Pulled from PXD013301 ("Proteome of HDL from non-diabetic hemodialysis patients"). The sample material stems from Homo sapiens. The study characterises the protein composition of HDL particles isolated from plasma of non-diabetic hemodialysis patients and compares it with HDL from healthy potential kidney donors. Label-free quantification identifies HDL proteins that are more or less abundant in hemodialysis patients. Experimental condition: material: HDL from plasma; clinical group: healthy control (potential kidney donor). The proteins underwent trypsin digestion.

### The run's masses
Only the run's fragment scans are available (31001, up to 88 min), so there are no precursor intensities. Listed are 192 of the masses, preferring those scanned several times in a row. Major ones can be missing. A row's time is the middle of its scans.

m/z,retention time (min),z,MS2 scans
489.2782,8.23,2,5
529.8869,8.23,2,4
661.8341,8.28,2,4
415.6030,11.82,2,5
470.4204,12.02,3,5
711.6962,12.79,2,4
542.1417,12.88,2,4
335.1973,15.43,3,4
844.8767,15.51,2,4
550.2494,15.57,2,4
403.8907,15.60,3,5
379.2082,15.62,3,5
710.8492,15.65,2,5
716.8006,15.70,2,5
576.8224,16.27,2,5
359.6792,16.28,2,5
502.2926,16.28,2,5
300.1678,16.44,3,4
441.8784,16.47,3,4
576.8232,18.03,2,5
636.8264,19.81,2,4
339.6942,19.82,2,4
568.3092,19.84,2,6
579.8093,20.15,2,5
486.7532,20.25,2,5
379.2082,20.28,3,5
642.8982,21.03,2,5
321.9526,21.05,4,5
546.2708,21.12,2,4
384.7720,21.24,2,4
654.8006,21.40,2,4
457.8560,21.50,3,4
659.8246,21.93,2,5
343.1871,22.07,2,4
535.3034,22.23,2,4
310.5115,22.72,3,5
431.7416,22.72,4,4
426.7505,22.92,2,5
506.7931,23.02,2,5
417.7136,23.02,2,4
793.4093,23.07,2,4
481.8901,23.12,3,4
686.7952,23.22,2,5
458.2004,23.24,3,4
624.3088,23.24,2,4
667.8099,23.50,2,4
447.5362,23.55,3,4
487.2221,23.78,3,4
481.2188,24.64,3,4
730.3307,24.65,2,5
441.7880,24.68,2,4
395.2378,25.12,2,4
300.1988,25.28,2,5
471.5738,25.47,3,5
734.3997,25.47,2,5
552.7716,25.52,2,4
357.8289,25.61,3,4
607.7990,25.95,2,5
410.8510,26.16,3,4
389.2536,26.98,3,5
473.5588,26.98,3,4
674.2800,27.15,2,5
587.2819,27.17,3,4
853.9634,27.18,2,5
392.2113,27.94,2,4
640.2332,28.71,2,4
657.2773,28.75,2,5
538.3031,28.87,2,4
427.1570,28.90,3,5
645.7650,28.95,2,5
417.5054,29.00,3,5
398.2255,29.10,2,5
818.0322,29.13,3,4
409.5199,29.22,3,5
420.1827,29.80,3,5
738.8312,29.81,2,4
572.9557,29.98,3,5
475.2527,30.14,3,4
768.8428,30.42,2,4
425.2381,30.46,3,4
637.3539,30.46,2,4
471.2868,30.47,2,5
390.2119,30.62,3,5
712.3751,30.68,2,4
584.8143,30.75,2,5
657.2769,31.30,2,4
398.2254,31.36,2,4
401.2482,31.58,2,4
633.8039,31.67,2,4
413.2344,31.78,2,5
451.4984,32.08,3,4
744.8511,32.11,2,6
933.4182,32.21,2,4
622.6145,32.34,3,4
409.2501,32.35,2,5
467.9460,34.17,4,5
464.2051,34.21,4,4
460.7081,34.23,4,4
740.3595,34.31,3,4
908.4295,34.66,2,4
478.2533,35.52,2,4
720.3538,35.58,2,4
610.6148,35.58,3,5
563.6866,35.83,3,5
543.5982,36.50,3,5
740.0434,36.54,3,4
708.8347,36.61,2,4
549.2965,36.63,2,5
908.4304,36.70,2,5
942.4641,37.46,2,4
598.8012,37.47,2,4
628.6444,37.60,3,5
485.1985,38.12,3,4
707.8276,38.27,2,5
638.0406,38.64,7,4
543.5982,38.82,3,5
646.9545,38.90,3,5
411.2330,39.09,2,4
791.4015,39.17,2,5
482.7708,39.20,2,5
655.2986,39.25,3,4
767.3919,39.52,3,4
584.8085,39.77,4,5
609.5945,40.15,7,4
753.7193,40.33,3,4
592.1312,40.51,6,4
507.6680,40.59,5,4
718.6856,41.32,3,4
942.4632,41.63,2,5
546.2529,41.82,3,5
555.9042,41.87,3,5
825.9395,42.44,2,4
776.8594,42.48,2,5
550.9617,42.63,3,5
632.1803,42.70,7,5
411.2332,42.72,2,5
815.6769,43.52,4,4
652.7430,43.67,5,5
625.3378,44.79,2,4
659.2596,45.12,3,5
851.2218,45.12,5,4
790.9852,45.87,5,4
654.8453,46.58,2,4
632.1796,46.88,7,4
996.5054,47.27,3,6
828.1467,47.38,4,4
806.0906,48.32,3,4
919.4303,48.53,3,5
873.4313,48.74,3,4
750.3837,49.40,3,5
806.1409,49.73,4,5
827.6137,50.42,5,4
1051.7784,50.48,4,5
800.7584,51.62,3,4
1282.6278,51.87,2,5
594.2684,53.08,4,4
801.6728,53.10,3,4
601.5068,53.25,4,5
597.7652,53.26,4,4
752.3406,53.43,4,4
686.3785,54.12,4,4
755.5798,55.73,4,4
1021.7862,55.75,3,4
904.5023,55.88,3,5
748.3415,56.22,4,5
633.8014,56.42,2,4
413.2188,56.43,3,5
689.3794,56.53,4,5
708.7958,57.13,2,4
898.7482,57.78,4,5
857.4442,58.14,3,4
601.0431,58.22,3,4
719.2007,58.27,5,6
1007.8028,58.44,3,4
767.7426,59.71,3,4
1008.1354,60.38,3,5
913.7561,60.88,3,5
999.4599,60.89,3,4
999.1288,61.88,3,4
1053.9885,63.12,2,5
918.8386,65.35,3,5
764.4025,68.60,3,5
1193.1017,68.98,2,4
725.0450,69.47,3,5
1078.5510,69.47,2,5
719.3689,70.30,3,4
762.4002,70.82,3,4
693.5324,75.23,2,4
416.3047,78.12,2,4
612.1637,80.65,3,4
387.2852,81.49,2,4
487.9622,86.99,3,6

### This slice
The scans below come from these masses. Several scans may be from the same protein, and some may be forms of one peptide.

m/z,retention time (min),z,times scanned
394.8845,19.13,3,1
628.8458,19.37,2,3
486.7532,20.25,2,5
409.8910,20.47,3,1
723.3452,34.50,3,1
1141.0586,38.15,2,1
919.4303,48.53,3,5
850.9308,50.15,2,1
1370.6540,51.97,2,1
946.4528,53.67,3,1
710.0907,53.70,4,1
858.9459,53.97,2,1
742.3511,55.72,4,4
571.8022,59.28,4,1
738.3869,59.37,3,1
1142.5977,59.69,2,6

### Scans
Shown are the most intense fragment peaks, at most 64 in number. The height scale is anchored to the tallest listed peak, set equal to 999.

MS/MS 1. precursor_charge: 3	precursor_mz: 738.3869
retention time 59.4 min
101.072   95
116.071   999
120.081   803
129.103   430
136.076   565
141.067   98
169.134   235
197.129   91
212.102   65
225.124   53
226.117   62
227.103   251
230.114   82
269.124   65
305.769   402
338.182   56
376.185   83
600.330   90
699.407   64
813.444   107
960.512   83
Plausible peptides:
1) KAGTELVNFLSYFVELGTQP [very likely]
Protein: Apolipoprotein A-II (APOA2, P02652)
Annotation:
101.072   95 [immonium Q]
116.071   999 [y1+]
120.081   803 [immonium F]
129.103   430 [?]
136.076   565 [immonium Y]
141.067   98 [?]
169.134   235 [?]
197.129   91 [?]
212.102   65 [int. TQ-H2O]
225.124   53 [?]
226.117   62 [y2-H2O+]
227.103   251 [y2-NH3+]
230.114   82 [int. TQ]
269.124   65 [?]
305.769   402 [?]
338.182   56 [?]
376.185   83 [int. FVE]
600.330   90 [b6+]
699.407   64 [b7+]
813.444   107 [b8+]
960.512   83 [b9+]

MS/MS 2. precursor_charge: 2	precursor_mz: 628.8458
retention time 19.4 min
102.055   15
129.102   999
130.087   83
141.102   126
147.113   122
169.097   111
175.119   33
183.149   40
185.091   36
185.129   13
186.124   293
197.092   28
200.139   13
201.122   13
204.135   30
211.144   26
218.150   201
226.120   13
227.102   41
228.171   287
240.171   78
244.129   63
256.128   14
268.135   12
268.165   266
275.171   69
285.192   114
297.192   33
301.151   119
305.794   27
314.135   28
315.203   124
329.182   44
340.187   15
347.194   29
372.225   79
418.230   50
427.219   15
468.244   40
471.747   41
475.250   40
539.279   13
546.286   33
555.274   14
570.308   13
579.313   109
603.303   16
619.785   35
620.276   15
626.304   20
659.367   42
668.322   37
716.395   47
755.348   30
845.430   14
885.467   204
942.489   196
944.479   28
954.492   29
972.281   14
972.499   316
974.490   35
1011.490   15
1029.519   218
Plausible peptides:
1) VKSPE(cam)LQAEAK [likely]
Protein: Apolipoprotein A-II (APOA2, P02652), if the peptide is right
Annotation:
102.055   15 [immonium E]
129.102   999 [y1-H2O+]
130.087   83 [y1-NH3+]
141.102   126 [?]
147.113   122 [y1+]
169.097   111 [?]
175.119   33 [?]
183.149   40 [?]
185.091   36 [?]
185.129   13 [?]
186.124   293 [?]
197.092   28 [?]
200.139   13 [y2-H2O+]
201.122   13 [y2-NH3+]
204.135   30 [?]
211.144   26 [b2-NH3+]
218.150   201 [y2+]
226.120   13 [?]
227.102   41 [?]
228.171   287 [b2+]
240.171   78 [?]
244.129   63 [?]
256.128   14 [?]
268.135   12 [?]
268.165   266 [?]
275.171   69 [?]
285.192   114 [?]
297.192   33 [b3-H2O+]
301.151   119 [?]
305.794   27 [?]
314.135   28 [?]
315.203   124 [b3+]
329.182   44 [y3-H2O+]
340.187   15 [?]
347.194   29 [y3+]
372.225   79 [?]
418.230   50 [y4+]
427.219   15 [?]
468.244   40 [?]
471.747   41 [y8++]
475.250   40 [?]
539.279   13 [?]
546.286   33 [y5+]
555.274   14 [?]
570.308   13 [y10-H2O++]
579.313   109 [y10++]
603.303   16 [?]
619.785   35 [?]
620.276   15 [?]
626.304   20 [?]
659.367   42 [y6+]
668.322   37 [?]
716.395   47 [?]
755.348   30 [?]
845.430   14 [y7+]
885.467   204 [?]
942.489   196 [y8+]
944.479   28 [?]
954.492   29 [?]
972.281   14 [?]
972.499   316 [?]
974.490   35 [?]
1011.490   15 [?]
1029.519   218 [y9+]

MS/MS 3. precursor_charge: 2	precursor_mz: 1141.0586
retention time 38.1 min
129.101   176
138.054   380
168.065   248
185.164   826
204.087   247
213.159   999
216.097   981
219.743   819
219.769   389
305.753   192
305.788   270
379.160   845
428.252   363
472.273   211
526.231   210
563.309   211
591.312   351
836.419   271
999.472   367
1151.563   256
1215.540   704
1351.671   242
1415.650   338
Plausible peptides:
1) LVSQYFQTVTDYGKDLM(ox)EK [very likely]
Protein: Apolipoprotein A-II (APOA2, P02652)
Annotation:
129.101   176 [y1-H2O+]
138.054   380 [?]
168.065   248 [?]
185.164   826 [a2+]
204.087   247 [?]
213.159   999 [b2+]
216.097   981 [int. SQ]
219.743   819 [?]
219.769   389 [?]
305.753   192 [?]
305.788   270 [?]
379.160   845 [int. SQY]
428.252   363 [b4+]
472.273   211 [y4-CH4SO+]
526.231   210 [int. SQYF]
563.309   211 [?]
591.312   351 [b5+]
836.419   271 [y7+]
999.472   367 [y8+]
1151.563   256 [?]
1215.540   704 [y10+]
1351.671   242 [y12-CH4SO+]
1415.650   338 [y12+]

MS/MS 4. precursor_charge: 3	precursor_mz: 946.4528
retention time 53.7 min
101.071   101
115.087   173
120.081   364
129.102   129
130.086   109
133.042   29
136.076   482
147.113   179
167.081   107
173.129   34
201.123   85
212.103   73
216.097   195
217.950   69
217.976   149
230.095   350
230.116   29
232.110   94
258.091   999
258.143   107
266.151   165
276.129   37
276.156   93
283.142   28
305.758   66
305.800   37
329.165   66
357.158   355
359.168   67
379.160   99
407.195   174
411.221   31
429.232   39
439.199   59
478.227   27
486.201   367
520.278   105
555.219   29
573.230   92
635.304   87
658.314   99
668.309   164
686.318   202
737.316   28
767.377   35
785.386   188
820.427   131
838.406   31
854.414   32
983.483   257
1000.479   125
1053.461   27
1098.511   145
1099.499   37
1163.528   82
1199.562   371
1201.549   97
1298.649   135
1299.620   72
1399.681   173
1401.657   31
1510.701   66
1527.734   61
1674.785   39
Plausible peptides:
1) PC(cam)VESLVSQYFQTVTDYGKDLMEK [near certain]
Protein: Apolipoprotein A-II (APOA2, P02652)
Annotation:
101.071   101 [immonium Q]
115.087   173 [?]
120.081   364 [immonium F]
129.102   129 [y1-H2O+]
130.086   109 [y1-NH3+]
133.042   29 [immonium C(cam)]
136.076   482 [immonium Y]
147.113   179 [y1+]
167.081   107 [?]
173.129   34 [int. SL-CO]
201.123   85 [int. SL]
212.103   73 [?]
216.097   195 [int. SQ]
217.950   69 [?]
217.976   149 [?]
230.095   350 [a2+]
230.116   29 [?]
232.110   94 [?]
258.091   999 [b2+]
258.143   107 [y2-H2O+]
266.151   165 [?]
276.129   37 [?]
276.156   93 [y2+]
283.142   28 [?]
305.758   66 [?]
305.800   37 [?]
329.165   66 [a3+]
357.158   355 [b3+]
359.168   67 [?]
379.160   99 [int. SQY]
407.195   174 [y3+]
411.221   31 [?]
429.232   39 [int. VESL]
439.199   59 [int. QYF]
478.227   27 [int. VSQY]
486.201   367 [b4+]
520.278   105 [y4+]
555.219   29 [b5-H2O+]
573.230   92 [b5+]
635.304   87 [y5+]
658.314   99 [?]
668.309   164 [b6-H2O+]
686.318   202 [b6+]
737.316   28 [?]
767.377   35 [b7-H2O+]
785.386   188 [b7+]
820.427   131 [y7+]
838.406   31 [?]
854.414   32 [b8-H2O+]
983.483   257 [y8+]
1000.479   125 [b9+]
1053.461   27 [?]
1098.511   145 [y9+]
1099.499   37 [?]
1163.528   82 [b10+]
1199.562   371 [y10+]
1201.549   97 [?]
1298.649   135 [?]
1299.620   72 [?]
1399.681   173 [y12+]
1401.657   31 [?]
1510.701   66 [y13-NH3+]
1527.734   61 [y13+]
1674.785   39 [y14+]

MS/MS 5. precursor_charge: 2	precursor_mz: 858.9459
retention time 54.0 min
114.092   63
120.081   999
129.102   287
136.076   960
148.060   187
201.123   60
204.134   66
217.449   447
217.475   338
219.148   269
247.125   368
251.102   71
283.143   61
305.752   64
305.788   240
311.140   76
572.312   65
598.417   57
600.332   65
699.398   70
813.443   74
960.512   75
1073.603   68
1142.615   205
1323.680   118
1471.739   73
Relative to scan 1, the neutral mass is about 496.26 Da lighter. The peaks in common include that scan's b6+, b7+, b8+ and b9+.
Plausible peptides:
1) KAGTELVNFLSYFVE [near certain]
Protein: Apolipoprotein A-II (APOA2, P02652)
Annotation:
114.092   63 [?]
120.081   999 [immonium F]
129.102   287 [?]
136.076   960 [immonium Y]
148.060   187 [y1+]
201.123   60 [int. LS]
204.134   66 [?]
217.449   447 [?]
217.475   338 [?]
219.148   269 [?]
247.125   368 [y2+]
251.102   71 [int. SY]
283.143   61 [?]
305.752   64 [?]
305.788   240 [?]
311.140   76 [?]
572.312   65 [b11-NH3++]
598.417   57 [?]
600.332   65 [b6+]
699.398   70 [b7+]
813.443   74 [b8+]
960.512   75 [b9+]
1073.603   68 [b10+]
1142.615   205 [b11-H2O+]
1323.680   118 [b12+]
1471.739   73 [?]

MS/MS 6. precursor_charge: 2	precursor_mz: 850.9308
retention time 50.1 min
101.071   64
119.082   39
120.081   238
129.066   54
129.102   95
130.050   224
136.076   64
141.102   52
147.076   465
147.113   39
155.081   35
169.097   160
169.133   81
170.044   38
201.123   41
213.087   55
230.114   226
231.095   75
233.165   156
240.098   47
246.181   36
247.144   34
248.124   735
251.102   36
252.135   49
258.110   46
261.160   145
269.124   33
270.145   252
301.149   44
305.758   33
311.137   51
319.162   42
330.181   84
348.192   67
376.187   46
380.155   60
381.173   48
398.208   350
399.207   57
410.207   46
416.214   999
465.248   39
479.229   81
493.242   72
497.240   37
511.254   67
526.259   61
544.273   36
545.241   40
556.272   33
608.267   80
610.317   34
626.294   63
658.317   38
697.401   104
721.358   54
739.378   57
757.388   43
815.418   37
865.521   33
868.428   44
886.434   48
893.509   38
Plausible peptides:
1) FLSYFVELGTQPATQ [near certain]
Protein: Apolipoprotein A-II (APOA2, P02652)
Annotation:
101.071   64 [immonium Q]
119.082   39 [?]
120.081   238 [immonium F]
129.066   54 [y1-H2O+]
129.102   95 [?]
130.050   224 [y1-NH3+]
136.076   64 [immonium Y]
141.102   52 [int. PA-CO]
147.076   465 [y1+]
147.113   39 [?]
155.081   35 [?]
169.097   160 [int. PA]
169.133   81 [?]
170.044   38 [?]
201.123   41 [int. LS]
213.087   55 [?]
230.114   226 [y2-H2O+]
231.095   75 [y2-NH3+]
233.165   156 [a2+]
240.098   47 [?]
246.181   36 [?]
247.144   34 [int. FV]
248.124   735 [y2+]
251.102   36 [int. SY]
252.135   49 [int. PAT-H2O]
258.110   46 [?]
261.160   145 [b2+]
269.124   33 [?]
270.145   252 [int. PAT]
301.149   44 [y3-H2O+]
305.758   33 [?]
311.137   51 [int. YF]
319.162   42 [y3+]
330.181   84 [b3-H2O+]
348.192   67 [b3+]
376.187   46 [int. FVE]
380.155   60 [?]
381.173   48 [?]
398.208   350 [?]
399.207   57 [?]
410.207   46 [int. YFV]
416.214   999 [y4+]
465.248   39 [?]
479.229   81 [?]
493.242   72 [b4-H2O+]
497.240   37 [int. SYFV]
511.254   67 [b4+]
526.259   61 [y5-H2O+]
544.273   36 [y5+]
545.241   40 [?]
556.272   33 [?]
608.267   80 [?]
610.317   34 [?]
626.294   63 [?]
658.317   38 [b5+]
697.401   104 [?]
721.358   54 [?]
739.378   57 [b6-H2O+]
757.388   43 [b6+]
815.418   37 [y8+]
865.521   33 [?]
868.428   44 [b7-H2O+]
886.434   48 [b7+]
893.509   38 [?]

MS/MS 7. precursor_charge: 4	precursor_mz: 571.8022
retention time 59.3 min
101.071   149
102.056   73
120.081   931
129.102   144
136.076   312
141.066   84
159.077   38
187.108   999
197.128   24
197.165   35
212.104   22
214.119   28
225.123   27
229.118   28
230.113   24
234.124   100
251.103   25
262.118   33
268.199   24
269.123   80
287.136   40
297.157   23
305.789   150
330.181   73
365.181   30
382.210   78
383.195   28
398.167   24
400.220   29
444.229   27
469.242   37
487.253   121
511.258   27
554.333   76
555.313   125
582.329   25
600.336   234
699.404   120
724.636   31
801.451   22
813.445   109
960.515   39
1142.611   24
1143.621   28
Compared with scan 1, the neutral mass is about 71.04 Da heavier. Recurring here: that scan's b6+, b7+, b8+ and b9+. Shifted by that mass: that scan's y1+ to 187.108 (y2+ here).
Plausible peptides:
1) KAGTELVNFLSYFVELGTQPA [very likely]
Protein: Apolipoprotein A-II (APOA2, P02652)
Annotation:
101.071   149 [immonium Q]
102.056   73 [immonium E]
120.081   931 [immonium F]
129.102   144 [?]
136.076   312 [immonium Y]
141.066   84 [int. GT-H2O]
159.077   38 [int. GT]
187.108   999 [y2+]
197.128   24 [?]
197.165   35 [?]
212.104   22 [int. TQ-H2O]
214.119   28 [int. VN]
225.123   27 [?]
229.118   28 [int. VE]
230.113   24 [int. TQ]
234.124   100 [int. NF-CO]
251.103   25 [int. SY]
262.118   33 [int. NF]
268.199   24 [?]
269.123   80 [int. GTQ-H2O]
287.136   40 [int. GTQ]
297.157   23 [y3-H2O+]
305.789   150 [?]
330.181   73 [?]
365.181   30 [?]
382.210   78 [?]
383.195   28 [?]
398.167   24 [?]
400.220   29 [int. LGTQ]
444.229   27 [?]
469.242   37 [b5-H2O+]
487.253   121 [b5+]
511.258   27 [int. FLSY]
554.333   76 [?]
555.313   125 [?]
582.329   25 [b6-H2O+]
600.336   234 [b6+]
699.404   120 [b7+]
724.636   31 [?]
801.451   22 [?]
813.445   109 [b8+]
960.515   39 [b9+]
1142.611   24 [?]
1143.621   28 [?]

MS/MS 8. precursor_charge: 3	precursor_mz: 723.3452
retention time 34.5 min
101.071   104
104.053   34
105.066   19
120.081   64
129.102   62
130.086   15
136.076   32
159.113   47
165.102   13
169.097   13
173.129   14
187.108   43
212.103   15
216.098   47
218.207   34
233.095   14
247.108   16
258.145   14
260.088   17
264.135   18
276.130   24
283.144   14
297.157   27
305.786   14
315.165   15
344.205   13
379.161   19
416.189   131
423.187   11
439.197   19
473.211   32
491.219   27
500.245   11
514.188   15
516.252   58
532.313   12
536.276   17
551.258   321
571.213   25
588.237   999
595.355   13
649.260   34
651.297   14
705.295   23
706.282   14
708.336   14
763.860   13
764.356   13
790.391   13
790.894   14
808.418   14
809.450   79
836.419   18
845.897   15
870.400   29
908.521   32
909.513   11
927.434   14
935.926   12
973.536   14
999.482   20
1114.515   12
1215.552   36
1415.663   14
Against scan 3, the neutral mass is about 113.09 Da lighter. Shared peaks include that scan's y7+, y8+, y10+ and y12+. Shifted by that mass: scan 3's b4+ to 315.165 (b3+ here).
Plausible peptides:
1) VSQYFQTVTDYGKDLM(ox)EK [near certain]
Protein: Apolipoprotein A-II (APOA2, P02652)
Annotation:
101.071   104 [immonium Q]
104.053   34 [immonium M]
105.066   19 [?]
120.081   64 [immonium F]
129.102   62 [y1-H2O+]
130.086   15 [y1-NH3+]
136.076   32 [immonium Y]
159.113   47 [a2+]
165.102   13 [?]
169.097   13 [b2-H2O+]
173.129   14 [?]
187.108   43 [b2+]
212.103   15 [y3++]
216.098   47 [?]
218.207   34 [?]
233.095   14 [?]
247.108   16 [?]
258.145   14 [y2-H2O+]
260.088   17 [?]
264.135   18 [?]
276.130   24 [?]
283.144   14 [?]
297.157   27 [b3-H2O+]
305.786   14 [?]
315.165   15 [b3+]
344.205   13 [?]
379.161   19 [?]
416.189   131 [?]
423.187   11 [y3+]
439.197   19 [?]
473.211   32 [?]
491.219   27 [?]
500.245   11 [y8++]
514.188   15 [?]
516.252   58 [?]
532.313   12 [?]
536.276   17 [y4+]
551.258   321 [?]
571.213   25 [?]
588.237   999 [?]
595.355   13 [?]
649.260   34 [?]
651.297   14 [y5+]
705.295   23 [?]
706.282   14 [?]
708.336   14 [y12++]
763.860   13 [y13-NH3++]
764.356   13 [y13-NH3++ M+1]
790.391   13 [?]
790.894   14 [?]
808.418   14 [?]
809.450   79 [?]
836.419   18 [y7+]
845.897   15 [y14++]
870.400   29 [?]
908.521   32 [?]
909.513   11 [?]
927.434   14 [y15++]
935.926   12 [?]
973.536   14 [?]
999.482   20 [y8+]
1114.515   12 [y9+]
1215.552   36 [y10+]
1415.663   14 [y12+]

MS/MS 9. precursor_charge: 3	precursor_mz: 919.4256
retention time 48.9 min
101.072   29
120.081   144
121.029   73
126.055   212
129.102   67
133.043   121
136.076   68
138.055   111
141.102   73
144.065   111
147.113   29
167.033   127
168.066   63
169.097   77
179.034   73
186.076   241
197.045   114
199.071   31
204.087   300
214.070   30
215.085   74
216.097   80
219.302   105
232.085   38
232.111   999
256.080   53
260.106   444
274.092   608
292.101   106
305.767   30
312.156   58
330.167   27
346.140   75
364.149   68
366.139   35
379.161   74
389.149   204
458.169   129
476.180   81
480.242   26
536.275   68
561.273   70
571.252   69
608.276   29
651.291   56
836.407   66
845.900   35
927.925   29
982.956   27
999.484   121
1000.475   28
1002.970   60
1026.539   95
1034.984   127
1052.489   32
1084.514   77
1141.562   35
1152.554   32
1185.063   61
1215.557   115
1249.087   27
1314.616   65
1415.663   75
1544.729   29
Against scan 3, this peptide measures about 475.15 Da heavier. Shared peaks include scan 3's y7+, y8+, y10+ and y12+.
Plausible peptides:
1) C(cam)VESLVSQYFQTVTDYGKDLM(ox)EK [very likely]
Protein: Apolipoprotein A-II (APOA2, P02652)
Annotation:
101.072   29 [immonium Q]
120.081   144 [immonium F]
121.029   73 [?]
126.055   212 [?]
129.102   67 [y1-H2O+]
133.043   121 [a1+]
136.076   68 [immonium Y]
138.055   111 [?]
141.102   73 [?]
144.065   111 [?]
147.113   29 [y1+]
167.033   127 [?]
168.066   63 [?]
169.097   77 [?]
179.034   73 [?]
186.076   241 [?]
197.045   114 [?]
199.071   31 [?]
204.087   300 [?]
214.070   30 [?]
215.085   74 [?]
216.097   80 [int. SQ]
219.302   105 [?]
232.085   38 [?]
232.111   999 [a2+]
256.080   53 [?]
260.106   444 [b2+]
274.092   608 [?]
292.101   106 [?]
305.767   30 [?]
312.156   58 [int. ESL-H2O]
330.167   27 [int. ESL]
346.140   75 [?]
364.149   68 [?]
366.139   35 [?]
379.161   74 [int. SQY]
389.149   204 [b3+]
458.169   129 [b4-H2O+]
476.180   81 [b4+]
480.242   26 [?]
536.275   68 [y4+]
561.273   70 [?]
571.252   69 [b5-H2O+]
608.276   29 [y10++]
651.291   56 [y5+]
836.407   66 [y7+]
845.900   35 [y14++]
927.925   29 [?]
982.956   27 [y16-NH3++]
999.484   121 [y8+]
1000.475   28 [?]
1002.970   60 [?]
1026.539   95 [?]
1034.984   127 [y17++]
1052.489   32 [?]
1084.514   77 [y18++]
1141.562   35 [?]
1152.554   32 [?]
1185.063   61 [?]
1215.557   115 [y10+]
1249.087   27 [y21++]
1314.616   65 [y11+]
1415.663   75 [y12+]
1544.729   29 [?]

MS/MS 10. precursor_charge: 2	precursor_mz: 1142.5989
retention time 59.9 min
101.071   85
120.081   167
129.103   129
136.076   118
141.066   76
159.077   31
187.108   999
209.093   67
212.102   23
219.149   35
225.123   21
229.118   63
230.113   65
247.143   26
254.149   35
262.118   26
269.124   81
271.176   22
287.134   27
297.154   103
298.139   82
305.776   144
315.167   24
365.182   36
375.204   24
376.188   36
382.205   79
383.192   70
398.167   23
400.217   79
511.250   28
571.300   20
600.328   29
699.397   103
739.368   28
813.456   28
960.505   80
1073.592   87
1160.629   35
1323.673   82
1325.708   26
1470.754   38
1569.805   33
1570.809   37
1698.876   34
Same neutral mass as scan 7, in a different charge state. Recurring here: that scan's b6+, b7+, b8+, b9+ and y2+.
Plausible peptides:
1) KAGTELVNFLSYFVELGTQPA [near certain]
Protein: Apolipoprotein A-II (APOA2, P02652)
Annotation:
101.071   85 [immonium Q]
120.081   167 [immonium F]
129.103   129 [?]
136.076   118 [immonium Y]
141.066   76 [int. GT-H2O]
159.077   31 [int. GT]
187.108   999 [y2+]
209.093   67 [?]
212.102   23 [int. TQ-H2O]
219.149   35 [int. FV-CO]
225.123   21 [?]
229.118   63 [int. VE]
230.113   65 [int. TQ]
247.143   26 [int. FV]
254.149   35 [?]
262.118   26 [int. NF]
269.124   81 [int. GTQ-H2O]
271.176   22 [?]
287.134   27 [int. GTQ]
297.154   103 [y3-H2O+]
298.139   82 [y3-NH3+]
305.776   144 [?]
315.167   24 [y3+]
365.182   36 [?]
375.204   24 [?]
376.188   36 [?]
382.205   79 [?]
383.192   70 [?]
398.167   23 [int. SYF]
400.217   79 [int. LGTQ]
511.250   28 [int. FLSY]
571.300   20 [?]
600.328   29 [b6+]
699.397   103 [b7+]
739.368   28 [?]
813.456   28 [b8+]
960.505   80 [b9+]
1073.592   87 [b10+]
1160.629   35 [b11+]
1323.673   82 [b12+]
1325.708   26 [?]
1470.754   38 [b13+]
1569.805   33 [b14+]
1570.809   37 [b14+ M+1]
1698.876   34 [b15+]

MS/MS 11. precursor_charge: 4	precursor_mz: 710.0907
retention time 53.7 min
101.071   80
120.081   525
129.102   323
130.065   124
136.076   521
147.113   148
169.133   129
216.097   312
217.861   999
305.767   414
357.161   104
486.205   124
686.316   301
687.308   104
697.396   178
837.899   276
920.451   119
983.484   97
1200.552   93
The same neutral mass as scan 4, at another charge and at about the same time. The peaks in common include that scan's b3+, b4+, b6+, y1+ and y8+.
Plausible peptides:
1) PC(cam)VESLVSQYFQTVTDYGKDLMEK [very likely]
Protein: Apolipoprotein A-II (APOA2, P02652)
Annotation:
101.071   80 [immonium Q]
120.081   525 [immonium F]
129.102   323 [y1-H2O+]
130.065   124 [?]
136.076   521 [immonium Y]
147.113   148 [y1+]
169.133   129 [?]
216.097   312 [int. SQ]
217.861   999 [?]
305.767   414 [?]
357.161   104 [b3+]
486.205   124 [b4+]
686.316   301 [b6+]
687.308   104 [?]
697.396   178 [?]
837.899   276 [y14++]
920.451   119 [?]
983.484   97 [y8+]
1200.552   93 [?]

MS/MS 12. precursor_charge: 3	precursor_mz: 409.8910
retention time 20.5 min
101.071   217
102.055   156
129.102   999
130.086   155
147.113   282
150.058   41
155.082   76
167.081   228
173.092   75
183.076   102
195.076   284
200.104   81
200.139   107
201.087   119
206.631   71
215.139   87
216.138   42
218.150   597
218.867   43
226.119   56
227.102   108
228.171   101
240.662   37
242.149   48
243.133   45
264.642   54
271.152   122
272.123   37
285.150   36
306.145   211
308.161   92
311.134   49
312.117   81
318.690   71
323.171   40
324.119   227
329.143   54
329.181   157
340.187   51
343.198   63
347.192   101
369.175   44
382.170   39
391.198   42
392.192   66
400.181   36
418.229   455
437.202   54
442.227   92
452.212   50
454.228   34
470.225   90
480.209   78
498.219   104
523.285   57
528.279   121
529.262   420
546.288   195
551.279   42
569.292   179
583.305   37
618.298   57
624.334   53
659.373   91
Plausible peptides:
1) VKS(fo)PELQAEAK [toss-up]
2) (fo)-VKSPELQAEAK [long shot]
Protein: Apolipoprotein A-II (APOA2, P02652)
Annotation (best match):
101.071   217 [immonium Q]
102.055   156 [immonium E]
129.102   999 [y1-H2O+]
130.086   155 [y1-NH3+]
147.113   282 [y1+]
150.058   41 [?]
155.082   76 [?]
167.081   228 [?]
173.092   75 [?]
183.076   102 [?]
195.076   284 [?]
200.104   81 [?]
200.139   107 [y2-H2O+]
201.087   119 [?]
206.631   71 [?]
215.139   87 [?]
216.138   42 [?]
218.150   597 [y2+]
218.867   43 [?]
226.119   56 [?]
227.102   108 [?]
228.171   101 [b2+]
240.662   37 [?]
242.149   48 [?]
243.133   45 [?]
264.642   54 [y5-H2O++]
271.152   122 [?]
272.123   37 [int. AEA]
285.150   36 [b5++]
306.145   211 [?]
308.161   92 [?]
311.134   49 [int. QAE-H2O]
312.117   81 [?]
318.690   71 [?]
323.171   40 [?]
324.119   227 [?]
329.143   54 [int. QAE]
329.181   157 [y3-H2O+]
340.187   51 [int. PEL]
343.198   63 [b3+]
347.192   101 [y3+]
369.175   44 [?]
382.170   39 [?]
391.198   42 [?]
392.192   66 [?]
400.181   36 [int. QAEA]
418.229   455 [y4+]
437.202   54 [?]
442.227   92 [int. ELQA]
452.212   50 [?]
454.228   34 [?]
470.225   90 [int. KS(fo)PE]
480.209   78 [?]
498.219   104 [?]
523.285   57 [?]
528.279   121 [y5-H2O+]
529.262   420 [y5-NH3+]
546.288   195 [y5+]
551.279   42 [b5-H2O+]
569.292   179 [b5+]
583.305   37 [?]
618.298   57 [?]
624.334   53 [?]
659.373   91 [y6+]

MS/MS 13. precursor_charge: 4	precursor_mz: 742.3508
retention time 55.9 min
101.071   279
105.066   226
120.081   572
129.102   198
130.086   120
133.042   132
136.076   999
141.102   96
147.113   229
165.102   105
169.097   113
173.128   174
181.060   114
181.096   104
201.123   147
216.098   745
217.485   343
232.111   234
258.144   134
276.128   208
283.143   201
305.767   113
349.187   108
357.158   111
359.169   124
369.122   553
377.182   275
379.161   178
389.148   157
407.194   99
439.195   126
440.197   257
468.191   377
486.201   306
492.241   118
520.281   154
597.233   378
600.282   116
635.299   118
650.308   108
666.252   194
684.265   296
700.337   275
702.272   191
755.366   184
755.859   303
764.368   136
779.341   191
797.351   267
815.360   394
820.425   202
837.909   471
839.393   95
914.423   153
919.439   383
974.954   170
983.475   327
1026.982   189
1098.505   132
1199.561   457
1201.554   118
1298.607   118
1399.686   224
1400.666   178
Compared with scan 4, this peptide measures about 129.04 Da heavier. The peaks in common include scan 4's y3+, y4+, y5+, y7+, y8+, y9+, y10+ and y12+. Moved by the same mass: that scan's b3+ to 486.201 (b4+ here), b5+ to 702.272 (b6+ here), b6+ to 815.360 (b7+ here), b7+ to 914.423 (b8+ here).
Plausible peptides:
1) EPC(cam)VESLVSQYFQTVTDYGKDLMEK [near certain]
Protein: Apolipoprotein A-II (APOA2, P02652)
Annotation:
101.071   279 [immonium Q]
105.066   226 [?]
120.081   572 [immonium F]
129.102   198 [y1-H2O+]
130.086   120 [y1-NH3+]
133.042   132 [immonium C(cam)]
136.076   999 [immonium Y]
141.102   96 [?]
147.113   229 [y1+]
165.102   105 [?]
169.097   113 [?]
173.128   174 [int. SL-CO]
181.060   114 [?]
181.096   104 [?]
201.123   147 [int. SL]
216.098   745 [int. SQ]
217.485   343 [?]
232.111   234 [?]
258.144   134 [y2-H2O+]
276.128   208 [?]
283.143   201 [?]
305.767   113 [?]
349.187   108 [int. YGK]
357.158   111 [int. PC(cam)V]
359.169   124 [int. FQT-H2O]
369.122   553 [b3-H2O+]
377.182   275 [int. FQT]
379.161   178 [int. SQY]
389.148   157 [int. C(cam)VE]
407.194   99 [y3+]
439.195   126 [int. QYF]
440.197   257 [?]
468.191   377 [b4-H2O+]
486.201   306 [b4+]
492.241   118 [y8++]
520.281   154 [y4+]
597.233   378 [b5-H2O+]
600.282   116 [y10++]
635.299   118 [y5+]
650.308   108 [?]
666.252   194 [?]
684.265   296 [b6-H2O+]
700.337   275 [y12++]
702.272   191 [b6+]
755.366   184 [y13-H2O++]
755.859   303 [y13-NH3++]
764.368   136 [y13++]
779.341   191 [?]
797.351   267 [b7-H2O+]
815.360   394 [b7+]
820.425   202 [y7+]
837.909   471 [y14++]
839.393   95 [?]
914.423   153 [b8+]
919.439   383 [y15++]
974.954   170 [y16-NH3++]
983.475   327 [y8+]
1026.982   189 [y17++]
1098.505   132 [y9+]
1199.561   457 [y10+]
1201.554   118 [?]
1298.607   118 [y11+]
1399.686   224 [y12+]
1400.666   178 [?]

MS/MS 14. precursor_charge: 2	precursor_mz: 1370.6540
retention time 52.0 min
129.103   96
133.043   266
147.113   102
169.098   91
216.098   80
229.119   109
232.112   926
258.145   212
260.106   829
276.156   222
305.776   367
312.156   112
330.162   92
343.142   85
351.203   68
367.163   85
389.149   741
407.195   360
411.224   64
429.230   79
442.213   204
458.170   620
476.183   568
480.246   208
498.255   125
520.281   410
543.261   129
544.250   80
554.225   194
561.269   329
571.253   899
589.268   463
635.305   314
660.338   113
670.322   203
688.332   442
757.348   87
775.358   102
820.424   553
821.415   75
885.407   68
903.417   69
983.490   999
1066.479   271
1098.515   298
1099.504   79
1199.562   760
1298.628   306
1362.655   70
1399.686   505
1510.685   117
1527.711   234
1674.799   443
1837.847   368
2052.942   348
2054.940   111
Relative to scan 9, the neutral mass is about 15.96 Da lighter. Shared peaks include scan 9's b2+, b3+, b4+ and y1+. Shifted by that mass: scan 9's y11+ to 1298.628, y12+ to 1399.686.
Plausible peptides:
1) C(cam)VESLVSQYFQTVTDYGKDLMEK [very likely]
Protein: Apolipoprotein A-II (APOA2, P02652)
Annotation:
129.103   96 [y1-H2O+]
133.043   266 [a1+]
147.113   102 [y1+]
169.098   91 [?]
216.098   80 [int. SQ]
229.119   109 [int. VE]
232.112   926 [a2+]
258.145   212 [y2-H2O+]
260.106   829 [b2+]
276.156   222 [y2+]
305.776   367 [?]
312.156   112 [?]
330.162   92 [?]
343.142   85 [?]
351.203   68 [?]
367.163   85 [?]
389.149   741 [b3+]
407.195   360 [y3+]
411.224   64 [?]
429.230   79 [?]
442.213   204 [?]
458.170   620 [b4-H2O+]
476.183   568 [b4+]
480.246   208 [?]
498.255   125 [?]
520.281   410 [y4+]
543.261   129 [?]
544.250   80 [?]
554.225   194 [?]
561.269   329 [a5+]
571.253   899 [b5-H2O+]
589.268   463 [b5+]
635.305   314 [y5+]
660.338   113 [a6+]
670.322   203 [b6-H2O+]
688.332   442 [b6+]
757.348   87 [b7-H2O+]
775.358   102 [b7+]
820.424   553 [y7+]
821.415   75 [?]
885.407   68 [b8-H2O+]
903.417   69 [b8+]
983.490   999 [y8+]
1066.479   271 [b9+]
1098.515   298 [y9+]
1099.504   79 [?]
1199.562   760 [y10+]
1298.628   306 [y11+]
1362.655   70 [?]
1399.686   505 [y12+]
1510.685   117 [y13-NH3+]
1527.711   234 [y13+]
1674.799   443 [y14+]
1837.847   368 [y15+]
2052.942   348 [y17+]
2054.940   111 [?]

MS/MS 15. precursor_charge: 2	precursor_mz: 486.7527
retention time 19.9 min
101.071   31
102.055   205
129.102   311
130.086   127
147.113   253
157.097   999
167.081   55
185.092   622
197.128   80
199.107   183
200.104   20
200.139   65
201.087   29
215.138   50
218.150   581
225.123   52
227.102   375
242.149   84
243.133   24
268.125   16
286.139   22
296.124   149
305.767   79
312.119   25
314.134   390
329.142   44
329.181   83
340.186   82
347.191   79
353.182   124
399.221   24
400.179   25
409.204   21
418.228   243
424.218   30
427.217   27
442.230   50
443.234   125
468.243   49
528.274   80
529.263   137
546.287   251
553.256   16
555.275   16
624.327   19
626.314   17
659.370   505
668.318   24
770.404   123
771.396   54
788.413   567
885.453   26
Plausible peptides:
1) SPELQAEAK [near certain]
Protein: Apolipoprotein A-II (APOA2, P02652)
Annotation:
101.071   31 [immonium Q]
102.055   205 [immonium E]
129.102   311 [y1-H2O+]
130.086   127 [y1-NH3+]
147.113   253 [y1+]
157.097   999 [a2+]
167.081   55 [b2-H2O+]
185.092   622 [b2+]
197.128   80 [?]
199.107   183 [int. PE-CO]
200.104   20 [int. QA]
200.139   65 [y2-H2O+]
201.087   29 [int. AE]
215.138   50 [int. EL-CO]
218.150   581 [y2+]
225.123   52 [int. EL-H2O]
227.102   375 [int. PE]
242.149   84 [int. LQ]
243.133   24 [int. EL]
268.125   16 [?]
286.139   22 [a3+]
296.124   149 [b3-H2O+]
305.767   79 [?]
312.119   25 [?]
314.134   390 [b3+]
329.142   44 [int. QAE]
329.181   83 [y3-H2O+]
340.186   82 [int. PEL]
347.191   79 [y3+]
353.182   124 [?]
399.221   24 [a4+]
400.179   25 [int. QAEA]
409.204   21 [b4-H2O+]
418.228   243 [y4+]
424.218   30 [?]
427.217   27 [b4+]
442.230   50 [int. ELQA]
443.234   125 [y8++]
468.243   49 [int. PELQ]
528.274   80 [y5-H2O+]
529.263   137 [y5-NH3+]
546.287   251 [y5+]
553.256   16 [?]
555.275   16 [b5+]
624.327   19 [?]
626.314   17 [b6+]
659.370   505 [y6+]
668.318   24 [?]
770.404   123 [y7-H2O+]
771.396   54 [?]
788.413   567 [y7+]
885.453   26 [?]

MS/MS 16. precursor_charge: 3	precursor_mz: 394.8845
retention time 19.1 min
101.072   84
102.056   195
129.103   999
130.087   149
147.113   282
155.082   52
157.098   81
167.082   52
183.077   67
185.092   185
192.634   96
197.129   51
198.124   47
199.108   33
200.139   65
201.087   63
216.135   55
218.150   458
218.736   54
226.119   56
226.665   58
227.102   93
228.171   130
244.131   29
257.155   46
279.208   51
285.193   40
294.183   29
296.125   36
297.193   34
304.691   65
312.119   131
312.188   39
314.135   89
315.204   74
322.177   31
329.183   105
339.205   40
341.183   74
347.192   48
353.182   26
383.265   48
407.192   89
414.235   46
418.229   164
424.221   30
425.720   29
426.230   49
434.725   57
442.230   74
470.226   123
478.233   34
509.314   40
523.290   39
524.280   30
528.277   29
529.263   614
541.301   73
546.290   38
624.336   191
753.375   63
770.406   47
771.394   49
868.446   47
Plausible peptides:
1) VKSPELQ(-nh3)AEAK [long shot]
Protein: Apolipoprotein A-II (APOA2, P02652), if the peptide is right
Annotation:
101.072   84 [?]
102.056   195 [immonium E]
129.103   999 [y1-H2O+]
130.087   149 [y1-NH3+]
147.113   282 [y1+]
155.082   52 [int. Q(-nh3)A-CO]
157.098   81 [int. SP-CO]
167.082   52 [int. SP-H2O]
183.077   67 [int. Q(-nh3)A]
185.092   185 [int. SP]
192.634   96 [?]
197.129   51 [?]
198.124   47 [int. KS-H2O]
199.108   33 [int. PE-CO]
200.139   65 [y2-H2O+]
201.087   63 [int. AE]
216.135   55 [int. KS]
218.150   458 [y2+]
218.736   54 [?]
226.119   56 [?]
226.665   58 [?]
227.102   93 [int. PE]
228.171   130 [b2+]
244.131   29 [?]
257.155   46 [?]
279.208   51 [?]
285.193   40 [?]
294.183   29 [?]
296.125   36 [int. SPE-H2O]
297.193   34 [b3-H2O+]
304.691   65 [?]
312.119   131 [int. Q(-nh3)AE]
312.188   39 [?]
314.135   89 [int. SPE]
315.204   74 [b3+]
322.177   31 [?]
329.183   105 [y3-H2O+]
339.205   40 [?]
341.183   74 [?]
347.192   48 [y3+]
353.182   26 [?]
383.265   48 [?]
407.192   89 [?]
414.235   46 [?]
418.229   164 [y4+]
424.221   30 [?]
425.720   29 [y8-H2O++]
426.230   49 [?]
434.725   57 [y8++]
442.230   74 [int. KSPE]
470.226   123 [?]
478.233   34 [?]
509.314   40 [?]
523.290   39 [b5-H2O+]
524.280   30 [?]
528.277   29 [?]
529.263   614 [y5+]
541.301   73 [b5+]
546.290   38 [?]
624.336   191 [y6-H2O+]
753.375   63 [y7-H2O+]
770.406   47 [?]
771.394   49 [y7+]
868.446   47 [y8+]

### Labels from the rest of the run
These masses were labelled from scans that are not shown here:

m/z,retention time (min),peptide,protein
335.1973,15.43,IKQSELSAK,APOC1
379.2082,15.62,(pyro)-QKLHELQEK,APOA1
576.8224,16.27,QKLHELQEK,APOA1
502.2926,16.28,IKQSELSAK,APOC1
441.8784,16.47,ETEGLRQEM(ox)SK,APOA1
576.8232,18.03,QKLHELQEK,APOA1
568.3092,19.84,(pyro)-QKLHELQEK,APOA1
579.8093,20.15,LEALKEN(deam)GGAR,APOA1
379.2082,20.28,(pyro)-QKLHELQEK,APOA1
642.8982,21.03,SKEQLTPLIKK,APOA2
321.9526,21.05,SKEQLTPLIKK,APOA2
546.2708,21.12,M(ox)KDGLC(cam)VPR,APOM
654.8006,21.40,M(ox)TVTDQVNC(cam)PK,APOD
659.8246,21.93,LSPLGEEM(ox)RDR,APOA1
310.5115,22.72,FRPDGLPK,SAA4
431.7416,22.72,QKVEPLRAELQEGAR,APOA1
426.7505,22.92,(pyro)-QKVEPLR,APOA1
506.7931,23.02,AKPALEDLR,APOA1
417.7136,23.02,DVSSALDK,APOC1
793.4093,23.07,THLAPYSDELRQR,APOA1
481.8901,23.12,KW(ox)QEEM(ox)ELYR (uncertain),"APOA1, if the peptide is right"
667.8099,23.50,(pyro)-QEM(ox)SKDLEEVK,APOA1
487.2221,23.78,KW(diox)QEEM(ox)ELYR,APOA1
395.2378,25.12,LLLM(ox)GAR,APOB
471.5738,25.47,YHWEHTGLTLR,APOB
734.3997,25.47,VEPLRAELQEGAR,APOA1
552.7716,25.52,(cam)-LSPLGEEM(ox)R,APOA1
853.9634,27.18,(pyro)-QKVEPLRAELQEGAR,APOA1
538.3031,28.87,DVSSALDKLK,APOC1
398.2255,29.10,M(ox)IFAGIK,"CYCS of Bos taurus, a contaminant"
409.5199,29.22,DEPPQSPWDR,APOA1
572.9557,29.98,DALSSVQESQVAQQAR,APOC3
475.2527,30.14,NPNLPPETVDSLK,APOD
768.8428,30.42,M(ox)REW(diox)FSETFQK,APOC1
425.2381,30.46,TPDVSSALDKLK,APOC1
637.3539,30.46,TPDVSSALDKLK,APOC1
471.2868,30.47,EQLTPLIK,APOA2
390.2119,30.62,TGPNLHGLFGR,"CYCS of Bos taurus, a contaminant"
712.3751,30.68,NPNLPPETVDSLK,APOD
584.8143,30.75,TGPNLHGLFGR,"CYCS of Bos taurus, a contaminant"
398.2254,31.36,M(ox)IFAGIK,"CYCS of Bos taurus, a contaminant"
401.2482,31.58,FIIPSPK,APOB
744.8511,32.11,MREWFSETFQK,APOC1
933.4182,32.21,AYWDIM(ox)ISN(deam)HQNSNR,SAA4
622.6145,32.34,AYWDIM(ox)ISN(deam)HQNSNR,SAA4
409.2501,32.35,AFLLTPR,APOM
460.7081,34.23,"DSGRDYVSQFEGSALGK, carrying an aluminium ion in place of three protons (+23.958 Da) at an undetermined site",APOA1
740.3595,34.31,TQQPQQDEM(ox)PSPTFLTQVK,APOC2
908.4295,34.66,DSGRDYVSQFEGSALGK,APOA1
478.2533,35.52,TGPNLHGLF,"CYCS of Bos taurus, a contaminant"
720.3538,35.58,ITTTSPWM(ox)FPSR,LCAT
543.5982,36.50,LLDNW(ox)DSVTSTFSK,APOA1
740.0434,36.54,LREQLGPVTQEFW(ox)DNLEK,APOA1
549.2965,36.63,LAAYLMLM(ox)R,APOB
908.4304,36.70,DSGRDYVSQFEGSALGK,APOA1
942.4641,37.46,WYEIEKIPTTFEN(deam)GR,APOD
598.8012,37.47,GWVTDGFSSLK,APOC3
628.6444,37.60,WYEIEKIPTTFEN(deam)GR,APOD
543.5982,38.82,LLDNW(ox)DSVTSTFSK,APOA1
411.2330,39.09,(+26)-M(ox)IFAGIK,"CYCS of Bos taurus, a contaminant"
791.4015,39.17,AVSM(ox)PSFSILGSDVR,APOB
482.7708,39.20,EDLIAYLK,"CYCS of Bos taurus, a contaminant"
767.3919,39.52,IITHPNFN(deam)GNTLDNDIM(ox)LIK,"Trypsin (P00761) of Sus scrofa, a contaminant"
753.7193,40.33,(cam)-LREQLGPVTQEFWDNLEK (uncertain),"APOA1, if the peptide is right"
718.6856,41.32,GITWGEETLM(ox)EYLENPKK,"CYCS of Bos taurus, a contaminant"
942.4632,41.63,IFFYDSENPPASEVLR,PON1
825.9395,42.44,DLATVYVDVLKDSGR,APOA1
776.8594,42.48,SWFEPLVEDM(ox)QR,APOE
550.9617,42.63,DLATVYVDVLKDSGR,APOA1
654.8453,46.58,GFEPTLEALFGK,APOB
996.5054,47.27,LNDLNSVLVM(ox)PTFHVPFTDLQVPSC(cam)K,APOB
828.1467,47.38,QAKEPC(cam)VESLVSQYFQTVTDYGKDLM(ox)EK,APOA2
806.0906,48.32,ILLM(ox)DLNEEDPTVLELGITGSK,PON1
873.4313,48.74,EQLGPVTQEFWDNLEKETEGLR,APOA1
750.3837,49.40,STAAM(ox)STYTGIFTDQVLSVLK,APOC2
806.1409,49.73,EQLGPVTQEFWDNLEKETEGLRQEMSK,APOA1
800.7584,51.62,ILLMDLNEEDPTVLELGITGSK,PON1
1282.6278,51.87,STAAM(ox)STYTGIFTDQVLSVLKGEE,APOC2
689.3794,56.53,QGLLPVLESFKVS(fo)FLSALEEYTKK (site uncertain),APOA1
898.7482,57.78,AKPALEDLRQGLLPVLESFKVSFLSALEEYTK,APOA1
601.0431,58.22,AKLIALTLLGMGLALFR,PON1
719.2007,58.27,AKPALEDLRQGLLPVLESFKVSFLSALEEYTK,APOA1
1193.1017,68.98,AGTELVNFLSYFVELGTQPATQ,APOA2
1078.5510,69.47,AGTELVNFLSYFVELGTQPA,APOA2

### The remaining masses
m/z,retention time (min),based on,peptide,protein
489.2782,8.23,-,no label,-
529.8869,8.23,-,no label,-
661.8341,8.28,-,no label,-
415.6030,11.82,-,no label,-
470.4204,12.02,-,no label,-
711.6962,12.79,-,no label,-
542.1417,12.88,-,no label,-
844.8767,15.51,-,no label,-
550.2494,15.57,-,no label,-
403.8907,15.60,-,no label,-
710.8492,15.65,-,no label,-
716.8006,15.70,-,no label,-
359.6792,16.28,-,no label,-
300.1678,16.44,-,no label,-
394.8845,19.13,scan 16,VKSPELQ(-nh3)AEAK (only a guess),"APOA2, if the peptide is right"
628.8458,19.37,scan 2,VKSPE(cam)LQAEAK (uncertain),"APOA2, if the peptide is right"
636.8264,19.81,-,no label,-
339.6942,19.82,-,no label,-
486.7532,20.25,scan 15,SPELQAEAK,APOA2
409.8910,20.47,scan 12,VKS(fo)PELQAEAK (site uncertain),APOA2
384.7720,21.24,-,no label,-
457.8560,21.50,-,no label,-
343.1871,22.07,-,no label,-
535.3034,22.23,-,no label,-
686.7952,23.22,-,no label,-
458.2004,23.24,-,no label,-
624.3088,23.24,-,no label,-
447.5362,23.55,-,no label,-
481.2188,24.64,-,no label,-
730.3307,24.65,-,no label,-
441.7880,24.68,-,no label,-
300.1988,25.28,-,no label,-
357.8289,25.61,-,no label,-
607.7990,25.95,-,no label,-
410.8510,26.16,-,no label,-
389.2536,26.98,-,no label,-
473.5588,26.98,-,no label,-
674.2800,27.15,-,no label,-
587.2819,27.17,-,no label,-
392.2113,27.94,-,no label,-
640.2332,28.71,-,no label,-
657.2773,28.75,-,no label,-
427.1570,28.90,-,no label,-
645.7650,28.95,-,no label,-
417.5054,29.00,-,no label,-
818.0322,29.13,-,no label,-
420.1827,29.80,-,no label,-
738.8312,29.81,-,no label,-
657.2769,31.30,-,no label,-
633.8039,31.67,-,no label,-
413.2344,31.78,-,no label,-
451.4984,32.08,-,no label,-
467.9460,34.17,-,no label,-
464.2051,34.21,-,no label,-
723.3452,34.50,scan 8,VSQYFQTVTDYGKDLM(ox)EK,APOA2
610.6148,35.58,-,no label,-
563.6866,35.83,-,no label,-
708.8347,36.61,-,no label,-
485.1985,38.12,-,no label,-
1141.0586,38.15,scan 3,LVSQYFQTVTDYGKDLM(ox)EK,APOA2
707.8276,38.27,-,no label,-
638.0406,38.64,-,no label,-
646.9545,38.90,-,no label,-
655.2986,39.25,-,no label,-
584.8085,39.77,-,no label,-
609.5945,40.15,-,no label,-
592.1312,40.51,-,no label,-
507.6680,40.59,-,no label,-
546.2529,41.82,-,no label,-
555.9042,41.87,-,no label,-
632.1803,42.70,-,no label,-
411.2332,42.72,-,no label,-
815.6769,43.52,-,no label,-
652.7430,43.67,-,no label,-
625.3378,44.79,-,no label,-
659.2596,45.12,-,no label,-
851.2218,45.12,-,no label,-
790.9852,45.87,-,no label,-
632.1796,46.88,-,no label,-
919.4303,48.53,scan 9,C(cam)VESLVSQYFQTVTDYGKDLM(ox)EK,APOA2
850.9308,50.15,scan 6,FLSYFVELGTQPATQ,APOA2
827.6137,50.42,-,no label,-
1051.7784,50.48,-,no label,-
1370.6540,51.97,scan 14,C(cam)VESLVSQYFQTVTDYGKDLMEK,APOA2
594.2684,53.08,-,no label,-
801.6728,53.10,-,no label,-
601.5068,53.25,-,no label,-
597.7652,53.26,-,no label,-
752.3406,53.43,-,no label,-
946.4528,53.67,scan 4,PC(cam)VESLVSQYFQTVTDYGKDLMEK,APOA2
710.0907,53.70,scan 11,PC(cam)VESLVSQYFQTVTDYGKDLMEK,APOA2
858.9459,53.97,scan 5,KAGTELVNFLSYFVE,APOA2
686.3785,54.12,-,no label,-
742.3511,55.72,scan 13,EPC(cam)VESLVSQYFQTVTDYGKDLMEK,APOA2
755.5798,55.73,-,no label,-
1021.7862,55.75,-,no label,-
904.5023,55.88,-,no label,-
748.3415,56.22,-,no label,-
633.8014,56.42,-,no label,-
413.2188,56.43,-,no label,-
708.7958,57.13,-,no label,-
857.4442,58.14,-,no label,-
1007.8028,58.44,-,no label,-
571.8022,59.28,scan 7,KAGTELVNFLSYFVELGTQPA,APOA2
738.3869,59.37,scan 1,KAGTELVNFLSYFVELGTQP,APOA2
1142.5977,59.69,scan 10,KAGTELVNFLSYFVELGTQPA,APOA2
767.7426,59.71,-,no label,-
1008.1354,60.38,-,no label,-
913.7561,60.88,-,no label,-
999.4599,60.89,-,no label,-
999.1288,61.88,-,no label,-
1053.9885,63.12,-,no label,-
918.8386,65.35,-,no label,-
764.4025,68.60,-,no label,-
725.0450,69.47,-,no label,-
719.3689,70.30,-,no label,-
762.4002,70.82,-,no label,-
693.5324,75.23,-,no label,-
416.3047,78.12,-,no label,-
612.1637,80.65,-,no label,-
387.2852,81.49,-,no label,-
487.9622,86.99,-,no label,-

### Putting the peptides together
- Scans 1, 3, 4, 5, 6, 7, 8, 9, 10, 11, 12, 13, 14 and 15: 11 peptides of Apolipoprotein A-II (APOA2, P02652). These scans cover residues 27-62 and 78-100 of its 100 residues. Scans 2 and 16 may belong here too.